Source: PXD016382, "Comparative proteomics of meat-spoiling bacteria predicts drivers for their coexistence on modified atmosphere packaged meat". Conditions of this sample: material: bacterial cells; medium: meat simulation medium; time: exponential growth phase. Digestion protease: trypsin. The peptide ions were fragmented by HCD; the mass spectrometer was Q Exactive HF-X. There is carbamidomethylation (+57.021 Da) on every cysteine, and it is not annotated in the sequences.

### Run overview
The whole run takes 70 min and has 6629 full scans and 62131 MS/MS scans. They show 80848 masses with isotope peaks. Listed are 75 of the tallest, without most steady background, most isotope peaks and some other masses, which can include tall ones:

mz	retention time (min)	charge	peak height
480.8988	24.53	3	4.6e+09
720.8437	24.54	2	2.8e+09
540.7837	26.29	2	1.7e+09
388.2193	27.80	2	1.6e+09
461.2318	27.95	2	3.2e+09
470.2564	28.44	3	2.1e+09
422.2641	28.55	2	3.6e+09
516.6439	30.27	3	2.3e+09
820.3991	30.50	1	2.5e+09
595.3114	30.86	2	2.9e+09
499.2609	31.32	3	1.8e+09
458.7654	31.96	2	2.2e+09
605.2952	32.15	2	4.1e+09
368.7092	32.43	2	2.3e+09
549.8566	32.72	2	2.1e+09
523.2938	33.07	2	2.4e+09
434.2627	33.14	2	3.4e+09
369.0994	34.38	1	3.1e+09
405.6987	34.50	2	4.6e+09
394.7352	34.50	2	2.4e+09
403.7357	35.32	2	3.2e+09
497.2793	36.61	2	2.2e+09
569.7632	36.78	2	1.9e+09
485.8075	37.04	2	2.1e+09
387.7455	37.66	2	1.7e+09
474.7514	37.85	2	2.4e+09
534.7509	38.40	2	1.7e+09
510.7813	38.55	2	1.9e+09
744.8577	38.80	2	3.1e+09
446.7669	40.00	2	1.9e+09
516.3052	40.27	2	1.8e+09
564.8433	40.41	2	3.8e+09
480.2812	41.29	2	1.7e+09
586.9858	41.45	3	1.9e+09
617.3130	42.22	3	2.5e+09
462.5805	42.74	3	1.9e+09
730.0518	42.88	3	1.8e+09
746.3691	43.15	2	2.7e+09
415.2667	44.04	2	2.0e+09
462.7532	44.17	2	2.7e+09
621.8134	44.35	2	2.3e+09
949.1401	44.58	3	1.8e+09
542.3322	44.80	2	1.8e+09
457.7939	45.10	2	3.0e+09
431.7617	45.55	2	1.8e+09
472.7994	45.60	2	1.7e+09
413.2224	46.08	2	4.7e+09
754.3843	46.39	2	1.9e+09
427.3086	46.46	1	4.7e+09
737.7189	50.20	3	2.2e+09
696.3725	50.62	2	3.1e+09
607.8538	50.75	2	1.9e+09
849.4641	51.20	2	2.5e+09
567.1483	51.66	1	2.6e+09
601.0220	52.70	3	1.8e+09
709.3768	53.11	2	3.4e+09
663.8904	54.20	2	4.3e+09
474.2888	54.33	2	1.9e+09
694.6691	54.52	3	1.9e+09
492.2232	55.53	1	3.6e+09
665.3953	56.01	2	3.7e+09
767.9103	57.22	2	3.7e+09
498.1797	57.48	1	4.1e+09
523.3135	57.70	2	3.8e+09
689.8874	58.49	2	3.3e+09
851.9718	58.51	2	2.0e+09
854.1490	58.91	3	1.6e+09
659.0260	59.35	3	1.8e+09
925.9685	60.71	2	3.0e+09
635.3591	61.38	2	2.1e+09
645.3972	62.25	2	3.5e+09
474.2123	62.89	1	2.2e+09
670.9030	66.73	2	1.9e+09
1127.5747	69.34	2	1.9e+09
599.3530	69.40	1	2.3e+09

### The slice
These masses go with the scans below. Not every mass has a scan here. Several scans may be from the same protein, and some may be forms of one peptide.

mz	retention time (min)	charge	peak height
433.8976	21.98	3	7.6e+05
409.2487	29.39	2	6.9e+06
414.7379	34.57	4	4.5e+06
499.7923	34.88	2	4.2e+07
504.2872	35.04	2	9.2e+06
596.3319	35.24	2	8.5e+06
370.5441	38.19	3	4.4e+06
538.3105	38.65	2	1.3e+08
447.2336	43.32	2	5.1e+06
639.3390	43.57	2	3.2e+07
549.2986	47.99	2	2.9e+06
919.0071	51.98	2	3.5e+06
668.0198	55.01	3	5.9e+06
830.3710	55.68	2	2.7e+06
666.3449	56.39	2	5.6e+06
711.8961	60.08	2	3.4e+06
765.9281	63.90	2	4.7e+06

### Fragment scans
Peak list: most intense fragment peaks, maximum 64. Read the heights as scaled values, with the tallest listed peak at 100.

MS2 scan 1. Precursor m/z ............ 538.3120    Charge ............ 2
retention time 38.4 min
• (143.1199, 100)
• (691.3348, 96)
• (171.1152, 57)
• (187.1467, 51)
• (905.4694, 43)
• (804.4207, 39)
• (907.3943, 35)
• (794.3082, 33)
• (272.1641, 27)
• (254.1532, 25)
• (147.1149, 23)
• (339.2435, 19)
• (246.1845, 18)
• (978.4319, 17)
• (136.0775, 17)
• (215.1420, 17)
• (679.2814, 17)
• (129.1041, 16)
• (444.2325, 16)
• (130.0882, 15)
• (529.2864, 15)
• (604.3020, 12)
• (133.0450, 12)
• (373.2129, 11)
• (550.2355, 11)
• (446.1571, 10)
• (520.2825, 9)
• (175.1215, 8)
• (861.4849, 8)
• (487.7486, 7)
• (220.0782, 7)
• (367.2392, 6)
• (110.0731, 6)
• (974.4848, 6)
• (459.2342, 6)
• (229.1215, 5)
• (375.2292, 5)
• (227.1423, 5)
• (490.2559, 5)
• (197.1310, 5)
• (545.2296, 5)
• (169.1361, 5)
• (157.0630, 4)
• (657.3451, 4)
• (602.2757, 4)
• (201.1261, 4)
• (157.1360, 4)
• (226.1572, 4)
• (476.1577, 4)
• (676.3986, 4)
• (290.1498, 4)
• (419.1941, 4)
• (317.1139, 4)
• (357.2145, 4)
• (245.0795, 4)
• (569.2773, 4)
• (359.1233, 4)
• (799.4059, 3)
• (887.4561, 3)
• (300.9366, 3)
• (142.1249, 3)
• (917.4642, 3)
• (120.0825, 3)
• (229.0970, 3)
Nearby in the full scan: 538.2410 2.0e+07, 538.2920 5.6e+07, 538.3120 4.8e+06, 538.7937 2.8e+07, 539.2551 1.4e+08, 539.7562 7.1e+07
Explained peaks: none made
Assignment: unassigned

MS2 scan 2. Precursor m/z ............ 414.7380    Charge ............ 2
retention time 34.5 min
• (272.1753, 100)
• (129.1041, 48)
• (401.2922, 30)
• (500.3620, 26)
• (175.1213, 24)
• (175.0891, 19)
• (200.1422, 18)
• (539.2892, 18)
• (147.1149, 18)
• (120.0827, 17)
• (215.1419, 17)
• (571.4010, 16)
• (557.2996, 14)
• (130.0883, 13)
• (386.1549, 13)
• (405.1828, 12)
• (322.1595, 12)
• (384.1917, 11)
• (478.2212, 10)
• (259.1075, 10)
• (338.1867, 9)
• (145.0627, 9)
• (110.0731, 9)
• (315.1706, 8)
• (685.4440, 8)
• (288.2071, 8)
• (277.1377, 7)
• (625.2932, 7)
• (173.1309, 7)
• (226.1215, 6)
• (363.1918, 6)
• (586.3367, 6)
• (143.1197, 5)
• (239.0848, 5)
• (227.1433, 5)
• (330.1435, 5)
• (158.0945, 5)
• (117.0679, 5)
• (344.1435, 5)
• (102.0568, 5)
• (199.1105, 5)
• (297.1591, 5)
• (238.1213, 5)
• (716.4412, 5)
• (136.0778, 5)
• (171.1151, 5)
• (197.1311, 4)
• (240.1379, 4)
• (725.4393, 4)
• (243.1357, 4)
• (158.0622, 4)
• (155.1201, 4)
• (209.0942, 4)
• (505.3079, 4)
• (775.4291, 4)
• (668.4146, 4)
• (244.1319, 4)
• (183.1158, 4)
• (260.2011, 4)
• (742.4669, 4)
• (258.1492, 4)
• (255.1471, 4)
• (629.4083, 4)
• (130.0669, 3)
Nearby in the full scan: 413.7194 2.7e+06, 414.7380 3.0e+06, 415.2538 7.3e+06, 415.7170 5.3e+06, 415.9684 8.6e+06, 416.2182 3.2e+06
Explained peaks: none made
Assignment: no peptide assigned

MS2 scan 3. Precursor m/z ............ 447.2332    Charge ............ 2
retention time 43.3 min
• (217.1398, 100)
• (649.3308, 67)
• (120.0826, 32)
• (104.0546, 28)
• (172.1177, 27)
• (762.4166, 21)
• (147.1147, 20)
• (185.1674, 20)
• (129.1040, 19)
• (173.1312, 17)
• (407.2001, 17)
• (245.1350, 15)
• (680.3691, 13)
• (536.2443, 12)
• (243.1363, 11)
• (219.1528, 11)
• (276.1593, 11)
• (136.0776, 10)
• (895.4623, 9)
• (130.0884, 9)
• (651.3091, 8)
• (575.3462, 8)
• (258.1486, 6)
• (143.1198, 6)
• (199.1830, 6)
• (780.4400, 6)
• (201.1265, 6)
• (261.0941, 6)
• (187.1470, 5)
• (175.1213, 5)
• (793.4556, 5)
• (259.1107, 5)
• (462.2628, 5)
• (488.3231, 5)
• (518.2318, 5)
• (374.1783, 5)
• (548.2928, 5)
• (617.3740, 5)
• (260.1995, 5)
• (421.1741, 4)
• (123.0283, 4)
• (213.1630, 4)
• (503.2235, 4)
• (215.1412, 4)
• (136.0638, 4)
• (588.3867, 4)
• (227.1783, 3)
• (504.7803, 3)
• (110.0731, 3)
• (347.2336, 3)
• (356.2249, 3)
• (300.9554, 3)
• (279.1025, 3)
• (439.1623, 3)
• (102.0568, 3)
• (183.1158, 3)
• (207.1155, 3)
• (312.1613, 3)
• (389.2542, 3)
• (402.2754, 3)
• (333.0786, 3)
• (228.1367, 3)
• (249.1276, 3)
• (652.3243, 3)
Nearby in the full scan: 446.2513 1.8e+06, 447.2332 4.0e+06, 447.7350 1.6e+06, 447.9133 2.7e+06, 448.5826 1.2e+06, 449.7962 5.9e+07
Explained peaks:
147.1147,y1
276.1593,y2
407.2001,y3
536.2443,y4
649.3308,y5
762.4166,y6
245.1350,b2
129.1040,y1-H2O
130.0884,y1-NH3
258.1486,y2-H2O
518.2318,y4-H2O
217.1398,a2
199.1830,internal IL-CO
215.1412,internal LE-CO
227.1783,internal IL
243.1363,internal LE
261.0941,internal EM
356.2249,internal ILE
374.1783,internal LEM
503.2235,internal LEME
102.0568,imm E
104.0546,imm M
Assignment: MILEMEK (0.99)
From: Metallophosphoesterase (RAK27_00075, A0AAW9JTN0)

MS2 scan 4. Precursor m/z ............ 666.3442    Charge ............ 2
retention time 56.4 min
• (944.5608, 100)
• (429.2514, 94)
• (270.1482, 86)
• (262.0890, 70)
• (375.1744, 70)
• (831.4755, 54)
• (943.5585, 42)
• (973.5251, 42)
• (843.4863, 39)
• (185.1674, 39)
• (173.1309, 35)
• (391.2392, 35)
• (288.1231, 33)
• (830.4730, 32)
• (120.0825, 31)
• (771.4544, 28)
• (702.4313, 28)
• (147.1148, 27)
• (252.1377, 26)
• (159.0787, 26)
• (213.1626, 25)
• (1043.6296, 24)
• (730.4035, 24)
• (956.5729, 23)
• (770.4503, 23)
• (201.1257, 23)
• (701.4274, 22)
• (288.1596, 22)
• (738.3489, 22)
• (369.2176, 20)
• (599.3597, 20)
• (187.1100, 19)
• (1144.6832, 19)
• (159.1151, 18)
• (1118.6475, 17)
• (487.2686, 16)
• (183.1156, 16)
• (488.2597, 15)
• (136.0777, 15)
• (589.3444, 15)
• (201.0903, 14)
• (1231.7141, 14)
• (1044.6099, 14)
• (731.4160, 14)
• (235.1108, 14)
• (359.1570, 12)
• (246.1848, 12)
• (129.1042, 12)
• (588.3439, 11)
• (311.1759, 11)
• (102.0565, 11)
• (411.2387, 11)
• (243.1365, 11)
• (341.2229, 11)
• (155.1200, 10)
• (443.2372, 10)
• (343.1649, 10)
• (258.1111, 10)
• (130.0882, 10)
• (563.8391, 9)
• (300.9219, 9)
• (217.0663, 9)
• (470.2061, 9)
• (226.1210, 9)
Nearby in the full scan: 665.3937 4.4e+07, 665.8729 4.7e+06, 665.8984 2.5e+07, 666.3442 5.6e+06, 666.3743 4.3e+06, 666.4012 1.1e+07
Explained peaks:
147.1148,y1
391.2392,y3
973.5251,y8
487.2686,y8++
159.0787,b2
288.1231,b3
359.1570,b4
129.1042,y1-H2O
130.0882,y1-NH3
102.0565,imm E
120.0825,imm F
Assignment: TGEAPDWALPFK (0.90)
From: Metallophosphoesterase (RAK27_00075, A0AAW9JTN0)
Likely co-fragmented peptide: M[Oxidation]NLILMGLPGAGK/2 at m/z 665.87, with b2 262.0890, b3 375.1744, y5 429.2514, b4 488.2597, y7 599.3597, y8 730.4035, y9 843.4863, y10 956.5729

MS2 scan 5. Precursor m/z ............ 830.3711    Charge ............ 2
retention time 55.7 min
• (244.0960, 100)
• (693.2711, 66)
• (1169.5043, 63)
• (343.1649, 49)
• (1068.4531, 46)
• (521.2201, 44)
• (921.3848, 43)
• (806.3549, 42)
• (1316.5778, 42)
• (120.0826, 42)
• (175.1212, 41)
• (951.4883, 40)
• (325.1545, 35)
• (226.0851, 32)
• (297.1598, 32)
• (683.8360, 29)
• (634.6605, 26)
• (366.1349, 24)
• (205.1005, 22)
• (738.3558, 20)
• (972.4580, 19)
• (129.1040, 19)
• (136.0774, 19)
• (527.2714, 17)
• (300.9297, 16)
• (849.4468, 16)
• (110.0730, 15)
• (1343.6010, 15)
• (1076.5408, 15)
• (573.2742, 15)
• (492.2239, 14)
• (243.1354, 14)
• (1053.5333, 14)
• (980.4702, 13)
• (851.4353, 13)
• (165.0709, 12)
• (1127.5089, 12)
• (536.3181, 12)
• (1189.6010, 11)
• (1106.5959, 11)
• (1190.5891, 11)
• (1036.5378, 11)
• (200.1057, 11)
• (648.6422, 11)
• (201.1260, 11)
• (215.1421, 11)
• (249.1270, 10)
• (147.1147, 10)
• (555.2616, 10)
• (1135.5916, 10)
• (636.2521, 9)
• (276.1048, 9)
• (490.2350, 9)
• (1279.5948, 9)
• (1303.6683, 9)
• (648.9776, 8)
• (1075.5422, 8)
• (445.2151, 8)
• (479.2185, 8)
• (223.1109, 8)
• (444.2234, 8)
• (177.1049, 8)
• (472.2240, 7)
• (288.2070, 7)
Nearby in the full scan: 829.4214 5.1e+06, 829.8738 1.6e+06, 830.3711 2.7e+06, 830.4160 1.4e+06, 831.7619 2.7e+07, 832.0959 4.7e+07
Explained peaks:
175.1212,y1
521.2201,y4
636.2521,y5
693.2711,y6
806.3549,y7
921.3848,y8
1068.4531,y9
1169.5043,y10
1316.5778,y11
244.0960,b2
343.1649,b3
490.2350,b4
738.3558,b6
226.0851,b2-H2O
325.1545,b3-H2O
472.2240,b4-H2O
573.2742,b5-H2O
249.1270,internal FT
120.0826,imm F
Assignment: ENVFTFDIGDACDR with an M+1 precursor (0.99)
From: Metallophosphoesterase (RAK27_00075, A0AAW9JTN0)

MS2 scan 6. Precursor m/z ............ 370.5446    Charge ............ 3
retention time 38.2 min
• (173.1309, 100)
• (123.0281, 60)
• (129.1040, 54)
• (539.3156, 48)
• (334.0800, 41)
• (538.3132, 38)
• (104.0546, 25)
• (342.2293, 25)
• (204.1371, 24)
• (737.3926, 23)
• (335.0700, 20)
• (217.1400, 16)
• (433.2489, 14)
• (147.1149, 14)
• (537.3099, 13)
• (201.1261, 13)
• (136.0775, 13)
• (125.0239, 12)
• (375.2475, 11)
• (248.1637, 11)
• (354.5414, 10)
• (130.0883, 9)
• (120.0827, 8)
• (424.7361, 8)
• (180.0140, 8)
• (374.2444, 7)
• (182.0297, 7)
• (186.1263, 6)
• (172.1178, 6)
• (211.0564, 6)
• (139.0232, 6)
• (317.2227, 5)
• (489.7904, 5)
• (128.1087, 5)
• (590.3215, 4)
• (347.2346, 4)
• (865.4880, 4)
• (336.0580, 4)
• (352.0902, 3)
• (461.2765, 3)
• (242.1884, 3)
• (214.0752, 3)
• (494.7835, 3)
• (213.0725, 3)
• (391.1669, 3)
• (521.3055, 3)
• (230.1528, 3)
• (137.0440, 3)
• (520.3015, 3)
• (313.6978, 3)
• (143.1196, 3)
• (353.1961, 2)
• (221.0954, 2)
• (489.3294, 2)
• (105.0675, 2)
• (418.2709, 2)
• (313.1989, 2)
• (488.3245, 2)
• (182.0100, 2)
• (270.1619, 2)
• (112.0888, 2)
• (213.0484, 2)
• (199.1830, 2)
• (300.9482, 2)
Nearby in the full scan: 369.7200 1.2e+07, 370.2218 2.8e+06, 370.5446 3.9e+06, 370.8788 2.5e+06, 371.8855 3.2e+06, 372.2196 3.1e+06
Explained peaks:
147.1149,y1
248.1637,y2
347.2346,y3
461.2765,y4
590.3215,y5
737.3926,y6
865.4880,y7
433.2489,y7++
489.7904,y8++
520.3015,b4
129.1040,y1-H2O
130.0883,y1-NH3
230.1528,y2-H2O
424.7361,y7-NH3++
217.1400,a2
391.1669,internal FEN
104.0546,imm M
120.0827,imm F
Assignment: MIKFENVTK (0.99)
From: ABC-type quaternary amine transporter (RAK27_00115, A0AAW9JN92)

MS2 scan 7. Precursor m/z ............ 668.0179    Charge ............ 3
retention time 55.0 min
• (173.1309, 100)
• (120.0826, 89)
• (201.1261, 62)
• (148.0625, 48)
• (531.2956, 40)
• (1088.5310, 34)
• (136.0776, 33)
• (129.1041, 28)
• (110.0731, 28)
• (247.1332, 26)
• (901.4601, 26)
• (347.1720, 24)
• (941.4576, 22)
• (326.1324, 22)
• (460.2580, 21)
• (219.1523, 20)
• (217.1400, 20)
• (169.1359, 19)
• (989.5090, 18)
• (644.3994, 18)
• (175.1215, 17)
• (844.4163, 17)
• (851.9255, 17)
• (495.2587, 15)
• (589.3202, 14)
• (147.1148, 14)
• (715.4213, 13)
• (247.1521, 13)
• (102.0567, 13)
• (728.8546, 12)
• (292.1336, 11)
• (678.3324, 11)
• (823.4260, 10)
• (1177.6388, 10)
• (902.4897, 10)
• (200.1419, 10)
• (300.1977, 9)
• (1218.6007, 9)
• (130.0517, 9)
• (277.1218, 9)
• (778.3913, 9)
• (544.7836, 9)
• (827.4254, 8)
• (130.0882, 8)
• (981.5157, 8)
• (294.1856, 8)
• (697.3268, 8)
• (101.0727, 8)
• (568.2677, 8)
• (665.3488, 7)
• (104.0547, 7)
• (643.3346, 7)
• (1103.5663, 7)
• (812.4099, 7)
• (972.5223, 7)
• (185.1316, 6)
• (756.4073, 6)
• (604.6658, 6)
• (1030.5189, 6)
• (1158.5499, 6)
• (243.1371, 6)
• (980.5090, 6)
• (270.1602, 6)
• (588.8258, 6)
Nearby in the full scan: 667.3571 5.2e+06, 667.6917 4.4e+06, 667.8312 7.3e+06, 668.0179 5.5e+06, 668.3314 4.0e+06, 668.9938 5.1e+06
Explained peaks:
175.1215,y1
347.1720,y3
460.2580,y4
531.2956,y5
715.4213,y7
972.5223,y9
1103.5663,y10
1218.6007,y11
678.3324,y12++
728.8546,y13++
778.3913,y14++
851.9255,y15++
901.4601,y16++
201.1261,b2
300.1977,b3
1030.5189,b9
173.1309,a2
185.1316,internal AL
101.0727,imm Q
102.0567,imm E
104.0547,imm M
110.0731,imm H
120.0826,imm F
Assignment: TVVFVTHDMQEALALGDR (0.99)
From: ABC-type quaternary amine transporter (RAK27_00115, A0AAW9JN92)
Likely co-fragmented peptide: MGHIELAAPVSHIWYFK/3 at m/z 667.02, with y1 147.1148, y2 294.1856, b3 326.1324, y4 643.3346, b8 823.4260, y7 980.5090

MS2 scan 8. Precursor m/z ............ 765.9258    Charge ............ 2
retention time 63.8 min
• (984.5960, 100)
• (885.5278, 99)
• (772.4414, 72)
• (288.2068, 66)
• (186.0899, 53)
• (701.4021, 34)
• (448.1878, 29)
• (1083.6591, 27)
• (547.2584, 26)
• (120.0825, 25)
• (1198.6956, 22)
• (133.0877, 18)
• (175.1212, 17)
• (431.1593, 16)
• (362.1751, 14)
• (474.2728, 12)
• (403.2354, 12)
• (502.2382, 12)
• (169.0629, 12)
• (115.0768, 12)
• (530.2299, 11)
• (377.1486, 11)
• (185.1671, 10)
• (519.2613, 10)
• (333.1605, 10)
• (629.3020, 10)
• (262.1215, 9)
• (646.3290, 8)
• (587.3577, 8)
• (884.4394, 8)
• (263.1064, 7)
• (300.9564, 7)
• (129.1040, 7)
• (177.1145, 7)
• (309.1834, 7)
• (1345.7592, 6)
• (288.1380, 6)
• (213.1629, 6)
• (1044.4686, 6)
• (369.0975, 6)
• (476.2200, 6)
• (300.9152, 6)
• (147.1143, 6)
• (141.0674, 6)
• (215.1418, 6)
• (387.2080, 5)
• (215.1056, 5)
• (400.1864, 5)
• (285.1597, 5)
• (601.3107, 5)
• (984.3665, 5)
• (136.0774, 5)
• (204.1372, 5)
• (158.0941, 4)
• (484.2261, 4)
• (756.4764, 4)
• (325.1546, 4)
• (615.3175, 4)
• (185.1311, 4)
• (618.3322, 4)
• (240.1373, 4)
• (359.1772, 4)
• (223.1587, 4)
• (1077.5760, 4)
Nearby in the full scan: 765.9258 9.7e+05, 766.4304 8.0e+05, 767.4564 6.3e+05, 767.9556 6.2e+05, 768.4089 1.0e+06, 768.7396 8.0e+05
Explained peaks:
175.1212,y1
288.2068,y2
403.2354,y3
474.2728,y4
587.3577,y5
701.4021,y6
772.4414,y7
885.5278,y8
984.5960,y9
1083.6591,y10
1198.6956,y11
1345.7592,y12
186.0899,b2
333.1605,b3
448.1878,b4
547.2584,b5
646.3290,b6
169.0629,b2-NH3
431.1593,b4-NH3
530.2299,b5-NH3
629.3020,b6-NH3
158.0941,a2
519.2613,a5
618.3322,a6
185.1311,internal LA
185.1671,internal VL-CO
213.1629,internal VL
215.1056,internal DV
262.1215,internal NF
263.1064,internal FD
362.1751,internal FDV
377.1486,internal NFD
476.2200,internal NFDV
120.0825,imm F
Assignment: ANFDVVLANLADIR (0.99)
From: Metallophosphoesterase (RAK27_00075, A0AAW9JTN0)

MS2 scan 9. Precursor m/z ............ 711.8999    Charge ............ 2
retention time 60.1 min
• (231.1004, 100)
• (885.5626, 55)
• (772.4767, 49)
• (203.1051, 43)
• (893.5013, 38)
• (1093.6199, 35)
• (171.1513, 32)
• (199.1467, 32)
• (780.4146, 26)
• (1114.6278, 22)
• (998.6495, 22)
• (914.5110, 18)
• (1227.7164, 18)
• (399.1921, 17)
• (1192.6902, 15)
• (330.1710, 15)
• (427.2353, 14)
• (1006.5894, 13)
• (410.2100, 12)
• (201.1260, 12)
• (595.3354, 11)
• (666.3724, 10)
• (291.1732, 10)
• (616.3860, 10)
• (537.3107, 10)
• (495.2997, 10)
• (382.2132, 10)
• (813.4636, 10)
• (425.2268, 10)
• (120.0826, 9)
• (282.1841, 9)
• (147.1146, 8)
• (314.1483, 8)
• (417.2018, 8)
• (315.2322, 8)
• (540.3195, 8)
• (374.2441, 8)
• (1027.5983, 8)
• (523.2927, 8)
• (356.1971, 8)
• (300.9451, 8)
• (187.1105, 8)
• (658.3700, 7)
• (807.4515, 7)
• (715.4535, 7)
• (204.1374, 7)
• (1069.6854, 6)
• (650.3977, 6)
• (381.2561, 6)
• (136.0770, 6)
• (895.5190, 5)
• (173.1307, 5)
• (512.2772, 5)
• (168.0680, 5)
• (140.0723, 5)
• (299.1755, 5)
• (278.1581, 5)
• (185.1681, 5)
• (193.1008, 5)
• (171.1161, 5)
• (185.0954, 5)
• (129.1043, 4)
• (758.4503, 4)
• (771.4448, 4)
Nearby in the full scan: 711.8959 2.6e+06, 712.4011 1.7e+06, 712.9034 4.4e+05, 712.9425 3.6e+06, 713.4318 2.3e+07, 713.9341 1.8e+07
Explained peaks:
147.1146,y1
278.1581,y2
425.2268,y3
595.3354,y5
666.3724,y6
780.4146,y7
893.5013,y8
1006.5894,y9
1093.6199,y10
1192.6902,y11
231.1004,b2
330.1710,b3
417.2018,b4
129.1043,y1-H2O
399.1921,b4-H2O
512.2772,b5-H2O
203.1051,a2
171.1161,internal GL
173.1307,internal SI-CO
187.1105,internal VS
201.1260,internal SI
299.1755,internal LNA
356.1971,internal LNAG
120.0826,imm F
Assignment: TEVSILNAGLFMK (0.99)
From: Metallophosphoesterase (RAK27_00075, A0AAW9JTN0)

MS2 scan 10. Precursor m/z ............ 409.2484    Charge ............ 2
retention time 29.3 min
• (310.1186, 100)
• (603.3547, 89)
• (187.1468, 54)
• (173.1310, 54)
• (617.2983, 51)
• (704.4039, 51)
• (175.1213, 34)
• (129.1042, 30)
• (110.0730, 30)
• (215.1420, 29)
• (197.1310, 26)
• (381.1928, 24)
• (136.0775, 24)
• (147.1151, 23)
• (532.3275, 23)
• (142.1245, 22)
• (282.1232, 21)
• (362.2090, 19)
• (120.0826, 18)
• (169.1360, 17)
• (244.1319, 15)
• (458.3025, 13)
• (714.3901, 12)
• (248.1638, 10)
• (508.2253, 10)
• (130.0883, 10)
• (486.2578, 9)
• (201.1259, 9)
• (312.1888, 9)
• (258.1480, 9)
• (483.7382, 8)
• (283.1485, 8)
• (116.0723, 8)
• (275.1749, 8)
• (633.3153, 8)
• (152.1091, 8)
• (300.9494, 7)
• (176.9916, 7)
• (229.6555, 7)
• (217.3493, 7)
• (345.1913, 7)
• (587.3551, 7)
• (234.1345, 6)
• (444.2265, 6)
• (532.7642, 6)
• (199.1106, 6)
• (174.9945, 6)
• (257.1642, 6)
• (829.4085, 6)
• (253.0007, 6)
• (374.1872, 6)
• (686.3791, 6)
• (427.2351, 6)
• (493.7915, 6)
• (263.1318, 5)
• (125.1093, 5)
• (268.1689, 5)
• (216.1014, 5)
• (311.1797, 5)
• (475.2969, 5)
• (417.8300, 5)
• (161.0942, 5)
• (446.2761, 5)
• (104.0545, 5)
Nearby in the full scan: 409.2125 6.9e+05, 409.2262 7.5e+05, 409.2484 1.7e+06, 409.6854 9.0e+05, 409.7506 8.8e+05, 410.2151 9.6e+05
Explained peaks:
147.1151,y1
275.1749,y2
362.2090,y3
475.2969,y4
603.3547,y6
704.4039,y7
215.1420,b2
129.1042,y1-H2O
130.0883,y1-NH3
257.1642,y2-H2O
258.1480,y2-NH3
197.1310,b2-H2O
268.1689,b3-H2O
187.1468,a2
Assignment: LTAGLSQK (0.99)
From: Helix-turn-helix transcriptional regulator (RAK27_04365, A0AAW9K001)

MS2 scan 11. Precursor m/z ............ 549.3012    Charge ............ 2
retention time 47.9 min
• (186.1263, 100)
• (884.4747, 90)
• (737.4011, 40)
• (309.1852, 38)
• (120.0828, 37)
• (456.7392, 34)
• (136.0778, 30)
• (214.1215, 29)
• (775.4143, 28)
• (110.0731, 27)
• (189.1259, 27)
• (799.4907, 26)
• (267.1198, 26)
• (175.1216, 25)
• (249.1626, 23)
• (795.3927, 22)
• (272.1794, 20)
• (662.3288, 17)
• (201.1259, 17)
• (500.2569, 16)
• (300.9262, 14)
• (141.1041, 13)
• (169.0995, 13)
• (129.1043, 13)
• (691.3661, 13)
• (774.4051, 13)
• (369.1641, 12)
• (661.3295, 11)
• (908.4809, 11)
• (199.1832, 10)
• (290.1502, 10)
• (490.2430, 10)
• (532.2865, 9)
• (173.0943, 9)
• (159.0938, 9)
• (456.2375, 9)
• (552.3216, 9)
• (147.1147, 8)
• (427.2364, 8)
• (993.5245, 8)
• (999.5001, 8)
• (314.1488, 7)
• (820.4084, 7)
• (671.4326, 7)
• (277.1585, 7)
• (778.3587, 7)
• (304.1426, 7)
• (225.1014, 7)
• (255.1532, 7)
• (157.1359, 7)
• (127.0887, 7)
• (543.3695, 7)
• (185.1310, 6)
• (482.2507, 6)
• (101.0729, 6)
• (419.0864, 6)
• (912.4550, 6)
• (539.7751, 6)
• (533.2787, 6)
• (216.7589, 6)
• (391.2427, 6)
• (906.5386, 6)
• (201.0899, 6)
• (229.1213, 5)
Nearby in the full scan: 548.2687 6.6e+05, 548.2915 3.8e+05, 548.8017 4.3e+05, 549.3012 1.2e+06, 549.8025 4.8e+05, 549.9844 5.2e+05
Explained peaks:
175.1216,y1
552.3216,y4
737.4011,y6
884.4747,y7
214.1215,b2
186.1263,a2
101.0729,imm Q
120.0828,imm F
136.0778,imm Y
Assignment: NVFGQYLTR (0.95)
From: Metallophosphoesterase (RAK27_00075, A0AAW9JTN0)

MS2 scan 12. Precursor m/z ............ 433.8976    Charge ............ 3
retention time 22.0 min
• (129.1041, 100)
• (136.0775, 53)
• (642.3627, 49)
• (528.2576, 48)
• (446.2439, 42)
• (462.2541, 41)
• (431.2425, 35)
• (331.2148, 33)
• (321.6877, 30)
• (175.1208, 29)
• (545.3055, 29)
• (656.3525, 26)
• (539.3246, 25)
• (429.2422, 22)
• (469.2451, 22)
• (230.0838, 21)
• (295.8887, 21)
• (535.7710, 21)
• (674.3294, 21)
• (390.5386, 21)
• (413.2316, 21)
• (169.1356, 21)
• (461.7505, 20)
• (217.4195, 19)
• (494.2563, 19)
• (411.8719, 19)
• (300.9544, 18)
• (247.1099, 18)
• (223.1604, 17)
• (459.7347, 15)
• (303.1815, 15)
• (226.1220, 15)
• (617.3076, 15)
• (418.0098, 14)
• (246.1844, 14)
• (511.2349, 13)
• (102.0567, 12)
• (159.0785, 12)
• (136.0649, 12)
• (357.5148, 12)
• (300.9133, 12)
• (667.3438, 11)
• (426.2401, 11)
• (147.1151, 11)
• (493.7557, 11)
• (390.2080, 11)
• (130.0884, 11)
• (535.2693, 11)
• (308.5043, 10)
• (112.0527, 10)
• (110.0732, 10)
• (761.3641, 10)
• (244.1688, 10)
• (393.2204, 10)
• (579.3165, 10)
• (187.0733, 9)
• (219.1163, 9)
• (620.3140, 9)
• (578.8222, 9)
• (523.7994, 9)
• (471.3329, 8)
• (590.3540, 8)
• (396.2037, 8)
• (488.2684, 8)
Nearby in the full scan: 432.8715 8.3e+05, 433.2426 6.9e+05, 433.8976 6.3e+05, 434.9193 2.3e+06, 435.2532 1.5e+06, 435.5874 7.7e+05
Explained peaks:
175.1208,y1
303.1815,y2
431.2425,y3
617.3076,y5
674.3294,y6
761.3641,y7
426.2401,b4
539.3246,b5
413.2316,y3-H2O
102.0567,imm E
Assignment: KPAELSGGEQQR (0.90)
From: ABC-type quaternary amine transporter (RAK27_00115, A0AAW9JN92)

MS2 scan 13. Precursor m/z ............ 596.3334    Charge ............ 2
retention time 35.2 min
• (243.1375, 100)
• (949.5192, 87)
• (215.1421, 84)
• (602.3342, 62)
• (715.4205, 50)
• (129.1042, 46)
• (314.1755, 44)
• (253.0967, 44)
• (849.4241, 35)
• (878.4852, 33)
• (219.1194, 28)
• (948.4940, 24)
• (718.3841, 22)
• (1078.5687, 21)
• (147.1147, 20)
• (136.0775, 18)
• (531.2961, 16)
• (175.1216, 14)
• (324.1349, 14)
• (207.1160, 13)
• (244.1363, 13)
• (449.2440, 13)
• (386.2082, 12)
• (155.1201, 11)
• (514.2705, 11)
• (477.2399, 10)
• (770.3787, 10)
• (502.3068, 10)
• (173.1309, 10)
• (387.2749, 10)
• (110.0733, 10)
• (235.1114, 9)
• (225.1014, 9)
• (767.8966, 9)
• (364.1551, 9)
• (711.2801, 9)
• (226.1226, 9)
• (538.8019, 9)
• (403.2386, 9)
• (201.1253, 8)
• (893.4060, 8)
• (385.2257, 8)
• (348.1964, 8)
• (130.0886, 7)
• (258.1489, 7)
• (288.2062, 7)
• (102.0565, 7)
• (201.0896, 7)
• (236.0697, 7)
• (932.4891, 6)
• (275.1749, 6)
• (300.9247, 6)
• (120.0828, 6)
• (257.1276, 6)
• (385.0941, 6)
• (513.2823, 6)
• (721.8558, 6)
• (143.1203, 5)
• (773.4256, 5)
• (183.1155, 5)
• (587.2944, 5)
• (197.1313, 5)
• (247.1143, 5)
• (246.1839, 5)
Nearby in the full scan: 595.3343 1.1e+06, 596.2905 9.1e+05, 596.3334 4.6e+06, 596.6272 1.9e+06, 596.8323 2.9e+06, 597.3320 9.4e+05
Explained peaks:
147.1147,y1
275.1749,y2
403.2386,y3
531.2961,y4
602.3342,y5
715.4205,y6
878.4852,y7
949.5192,y8
1078.5687,y9
243.1375,b2
314.1755,b3
477.2399,b4
129.1042,y1-H2O
130.0886,y1-NH3
258.1489,y2-NH3
385.2257,y3-H2O
386.2082,y3-NH3
513.2823,y4-H2O
514.2705,y4-NH3
932.4891,y8-NH3
215.1421,a2
449.2440,a4
201.0896,internal EA
207.1160,internal AY-CO
235.1114,internal AY
257.1276,internal QQ
348.1964,internal AYL
364.1551,internal EAY
102.0565,imm E
136.0775,imm Y
Assignment: IEAYLAQQQK (0.99)
From: Metallophosphoesterase (RAK27_00075, A0AAW9JTN0)

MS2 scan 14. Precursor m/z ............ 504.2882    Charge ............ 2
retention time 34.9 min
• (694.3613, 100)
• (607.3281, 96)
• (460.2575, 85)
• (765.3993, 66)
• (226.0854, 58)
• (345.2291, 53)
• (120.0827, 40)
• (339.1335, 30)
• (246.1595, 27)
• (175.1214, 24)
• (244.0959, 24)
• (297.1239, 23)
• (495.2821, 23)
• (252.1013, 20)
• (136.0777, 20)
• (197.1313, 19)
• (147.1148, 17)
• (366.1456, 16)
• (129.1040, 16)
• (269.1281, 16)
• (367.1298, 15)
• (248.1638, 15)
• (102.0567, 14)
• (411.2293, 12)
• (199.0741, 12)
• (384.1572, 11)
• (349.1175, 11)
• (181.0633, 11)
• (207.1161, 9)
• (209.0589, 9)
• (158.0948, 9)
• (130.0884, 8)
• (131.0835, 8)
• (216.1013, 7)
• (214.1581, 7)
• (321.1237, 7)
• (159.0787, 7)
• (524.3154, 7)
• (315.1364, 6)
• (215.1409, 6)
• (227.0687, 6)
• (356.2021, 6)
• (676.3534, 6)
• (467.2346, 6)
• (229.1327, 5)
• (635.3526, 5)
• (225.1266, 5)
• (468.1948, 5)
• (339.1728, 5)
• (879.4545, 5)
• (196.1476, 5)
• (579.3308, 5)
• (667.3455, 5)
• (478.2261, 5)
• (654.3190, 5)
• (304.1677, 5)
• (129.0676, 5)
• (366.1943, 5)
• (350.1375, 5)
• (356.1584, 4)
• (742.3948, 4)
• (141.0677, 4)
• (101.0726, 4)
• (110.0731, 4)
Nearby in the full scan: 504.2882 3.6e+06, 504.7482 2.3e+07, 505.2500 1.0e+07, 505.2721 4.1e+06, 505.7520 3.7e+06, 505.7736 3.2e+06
Explained peaks:
147.1148,y1
248.1638,y2
411.2293,y3
524.3154,y4
129.1040,y1-H2O
130.0884,y1-NH3
635.3526,y5-NH3
225.1266,b2-NH3
339.1728,b3-NH3
579.3308,b5-H2O
742.3948,b6-H2O
101.0726,a1
214.1581,a2
495.2821,precursor-H2O++
136.0777,imm Y
Assignment: QLNQLYTK (0.90)
From: Metallophosphoesterase (RAK27_00075, A0AAW9JTN0)

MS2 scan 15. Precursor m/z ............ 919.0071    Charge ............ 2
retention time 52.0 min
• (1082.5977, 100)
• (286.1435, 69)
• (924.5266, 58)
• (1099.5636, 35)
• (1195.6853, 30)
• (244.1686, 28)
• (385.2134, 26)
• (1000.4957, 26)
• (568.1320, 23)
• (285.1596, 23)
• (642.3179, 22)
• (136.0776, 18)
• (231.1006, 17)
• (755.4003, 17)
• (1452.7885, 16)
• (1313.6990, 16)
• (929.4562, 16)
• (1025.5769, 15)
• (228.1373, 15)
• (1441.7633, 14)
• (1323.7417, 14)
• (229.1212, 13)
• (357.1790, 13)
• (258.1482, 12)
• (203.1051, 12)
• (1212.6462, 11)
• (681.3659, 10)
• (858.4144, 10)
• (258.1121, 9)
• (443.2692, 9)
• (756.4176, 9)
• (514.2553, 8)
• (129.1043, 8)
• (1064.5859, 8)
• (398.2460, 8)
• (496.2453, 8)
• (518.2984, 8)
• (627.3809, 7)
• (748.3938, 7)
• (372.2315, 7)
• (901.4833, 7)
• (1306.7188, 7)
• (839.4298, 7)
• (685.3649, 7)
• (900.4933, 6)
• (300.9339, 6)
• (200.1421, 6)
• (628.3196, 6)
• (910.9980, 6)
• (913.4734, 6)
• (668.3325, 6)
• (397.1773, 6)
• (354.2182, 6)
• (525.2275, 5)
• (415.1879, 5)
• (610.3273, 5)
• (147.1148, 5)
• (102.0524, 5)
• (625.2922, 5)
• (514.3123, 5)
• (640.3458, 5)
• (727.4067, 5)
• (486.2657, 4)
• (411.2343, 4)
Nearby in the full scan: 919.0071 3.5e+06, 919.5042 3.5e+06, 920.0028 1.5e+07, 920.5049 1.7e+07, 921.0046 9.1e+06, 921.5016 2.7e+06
Explained peaks:
147.1148,y1
244.1686,y2
372.2315,y3
443.2692,y4
924.5266,y9
1025.5769,y10
1082.5977,y11
1195.6853,y12
1323.7417,y13
1452.7885,y14
286.1435,b3
385.2134,b4
514.2553,b5
642.3179,b6
755.4003,b7
913.4734,b9
129.1043,y1-H2O
354.2182,y3-H2O
1064.5859,y11-H2O
1306.7188,y13-NH3
496.2453,b5-H2O
625.2922,b6-NH3
258.1482,a3
486.2657,a5
727.4067,a7
229.1212,internal VE
258.1121,internal EQ
357.1790,internal VEQ
Assignment: DGLVEQIGTPAELAAQPK (0.90)
From: ABC-type quaternary amine transporter (RAK27_00115, A0AAW9JN92)
Likely co-fragmented peptide: NLGIQTIVAATESGHTAR/2 at m/z 920.00, with b2 228.1373, b3 285.1596, b4 398.2460, y6 628.3196, y8 858.4144, y9 929.4562, y10 1000.4957, y11 1099.5636, y12 1212.6462, y13 1313.6990, y14 1441.7633

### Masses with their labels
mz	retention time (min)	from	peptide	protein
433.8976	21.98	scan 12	KPAELSGGEQQR	ABC-type quaternary amine transporter (A0AAW9JN92)
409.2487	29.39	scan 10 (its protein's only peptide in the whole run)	LTAGLSQK	Helix-turn-helix transcriptional regulator (A0AAW9K001) (rests on one peptide)
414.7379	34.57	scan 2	not assigned	-
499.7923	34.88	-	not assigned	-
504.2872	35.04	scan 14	QLNQLYTK	Metallophosphoesterase (A0AAW9JTN0)
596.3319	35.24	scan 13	IEAYLAQQQK	Metallophosphoesterase (A0AAW9JTN0)
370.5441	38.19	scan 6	MIKFENVTK	ABC-type quaternary amine transporter (A0AAW9JN92)
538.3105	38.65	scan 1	not assigned	-
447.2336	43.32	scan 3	MILEMEK	Metallophosphoesterase (A0AAW9JTN0)
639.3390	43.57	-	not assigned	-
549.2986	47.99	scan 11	NVFGQYLTR	Metallophosphoesterase (A0AAW9JTN0)
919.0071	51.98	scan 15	DGLVEQIGTPAELAAQPK	ABC-type quaternary amine transporter (A0AAW9JN92)
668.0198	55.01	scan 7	TVVFVTHDMQEALALGDR	ABC-type quaternary amine transporter (A0AAW9JN92)
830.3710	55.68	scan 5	ENVFTFDIGDACDR with an M+1 precursor	Metallophosphoesterase (A0AAW9JTN0)
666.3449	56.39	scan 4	TGEAPDWALPFK	Metallophosphoesterase (A0AAW9JTN0)
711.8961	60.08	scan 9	TEVSILNAGLFMK	Metallophosphoesterase (A0AAW9JTN0)
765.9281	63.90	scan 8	ANFDVVLANLADIR	Metallophosphoesterase (A0AAW9JTN0)

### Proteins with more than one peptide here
- Scans 3, 4, 5, 8, 9, 11, 13 and 14: 8 peptides of Metallophosphoesterase (RAK27_00075, A0AAW9JTN0). These scans cover residues 22-31, 38-51, 90-123, 311-323, 358-364 and 447-455 of its 460 residues.
- Scans 6, 7, 12 and 15: 4 peptides of ABC-type quaternary amine transporter (RAK27_00115, A0AAW9JN92). These scans cover residues 1-9, 133-144, 189-206 and 212-229 of its 328 residues.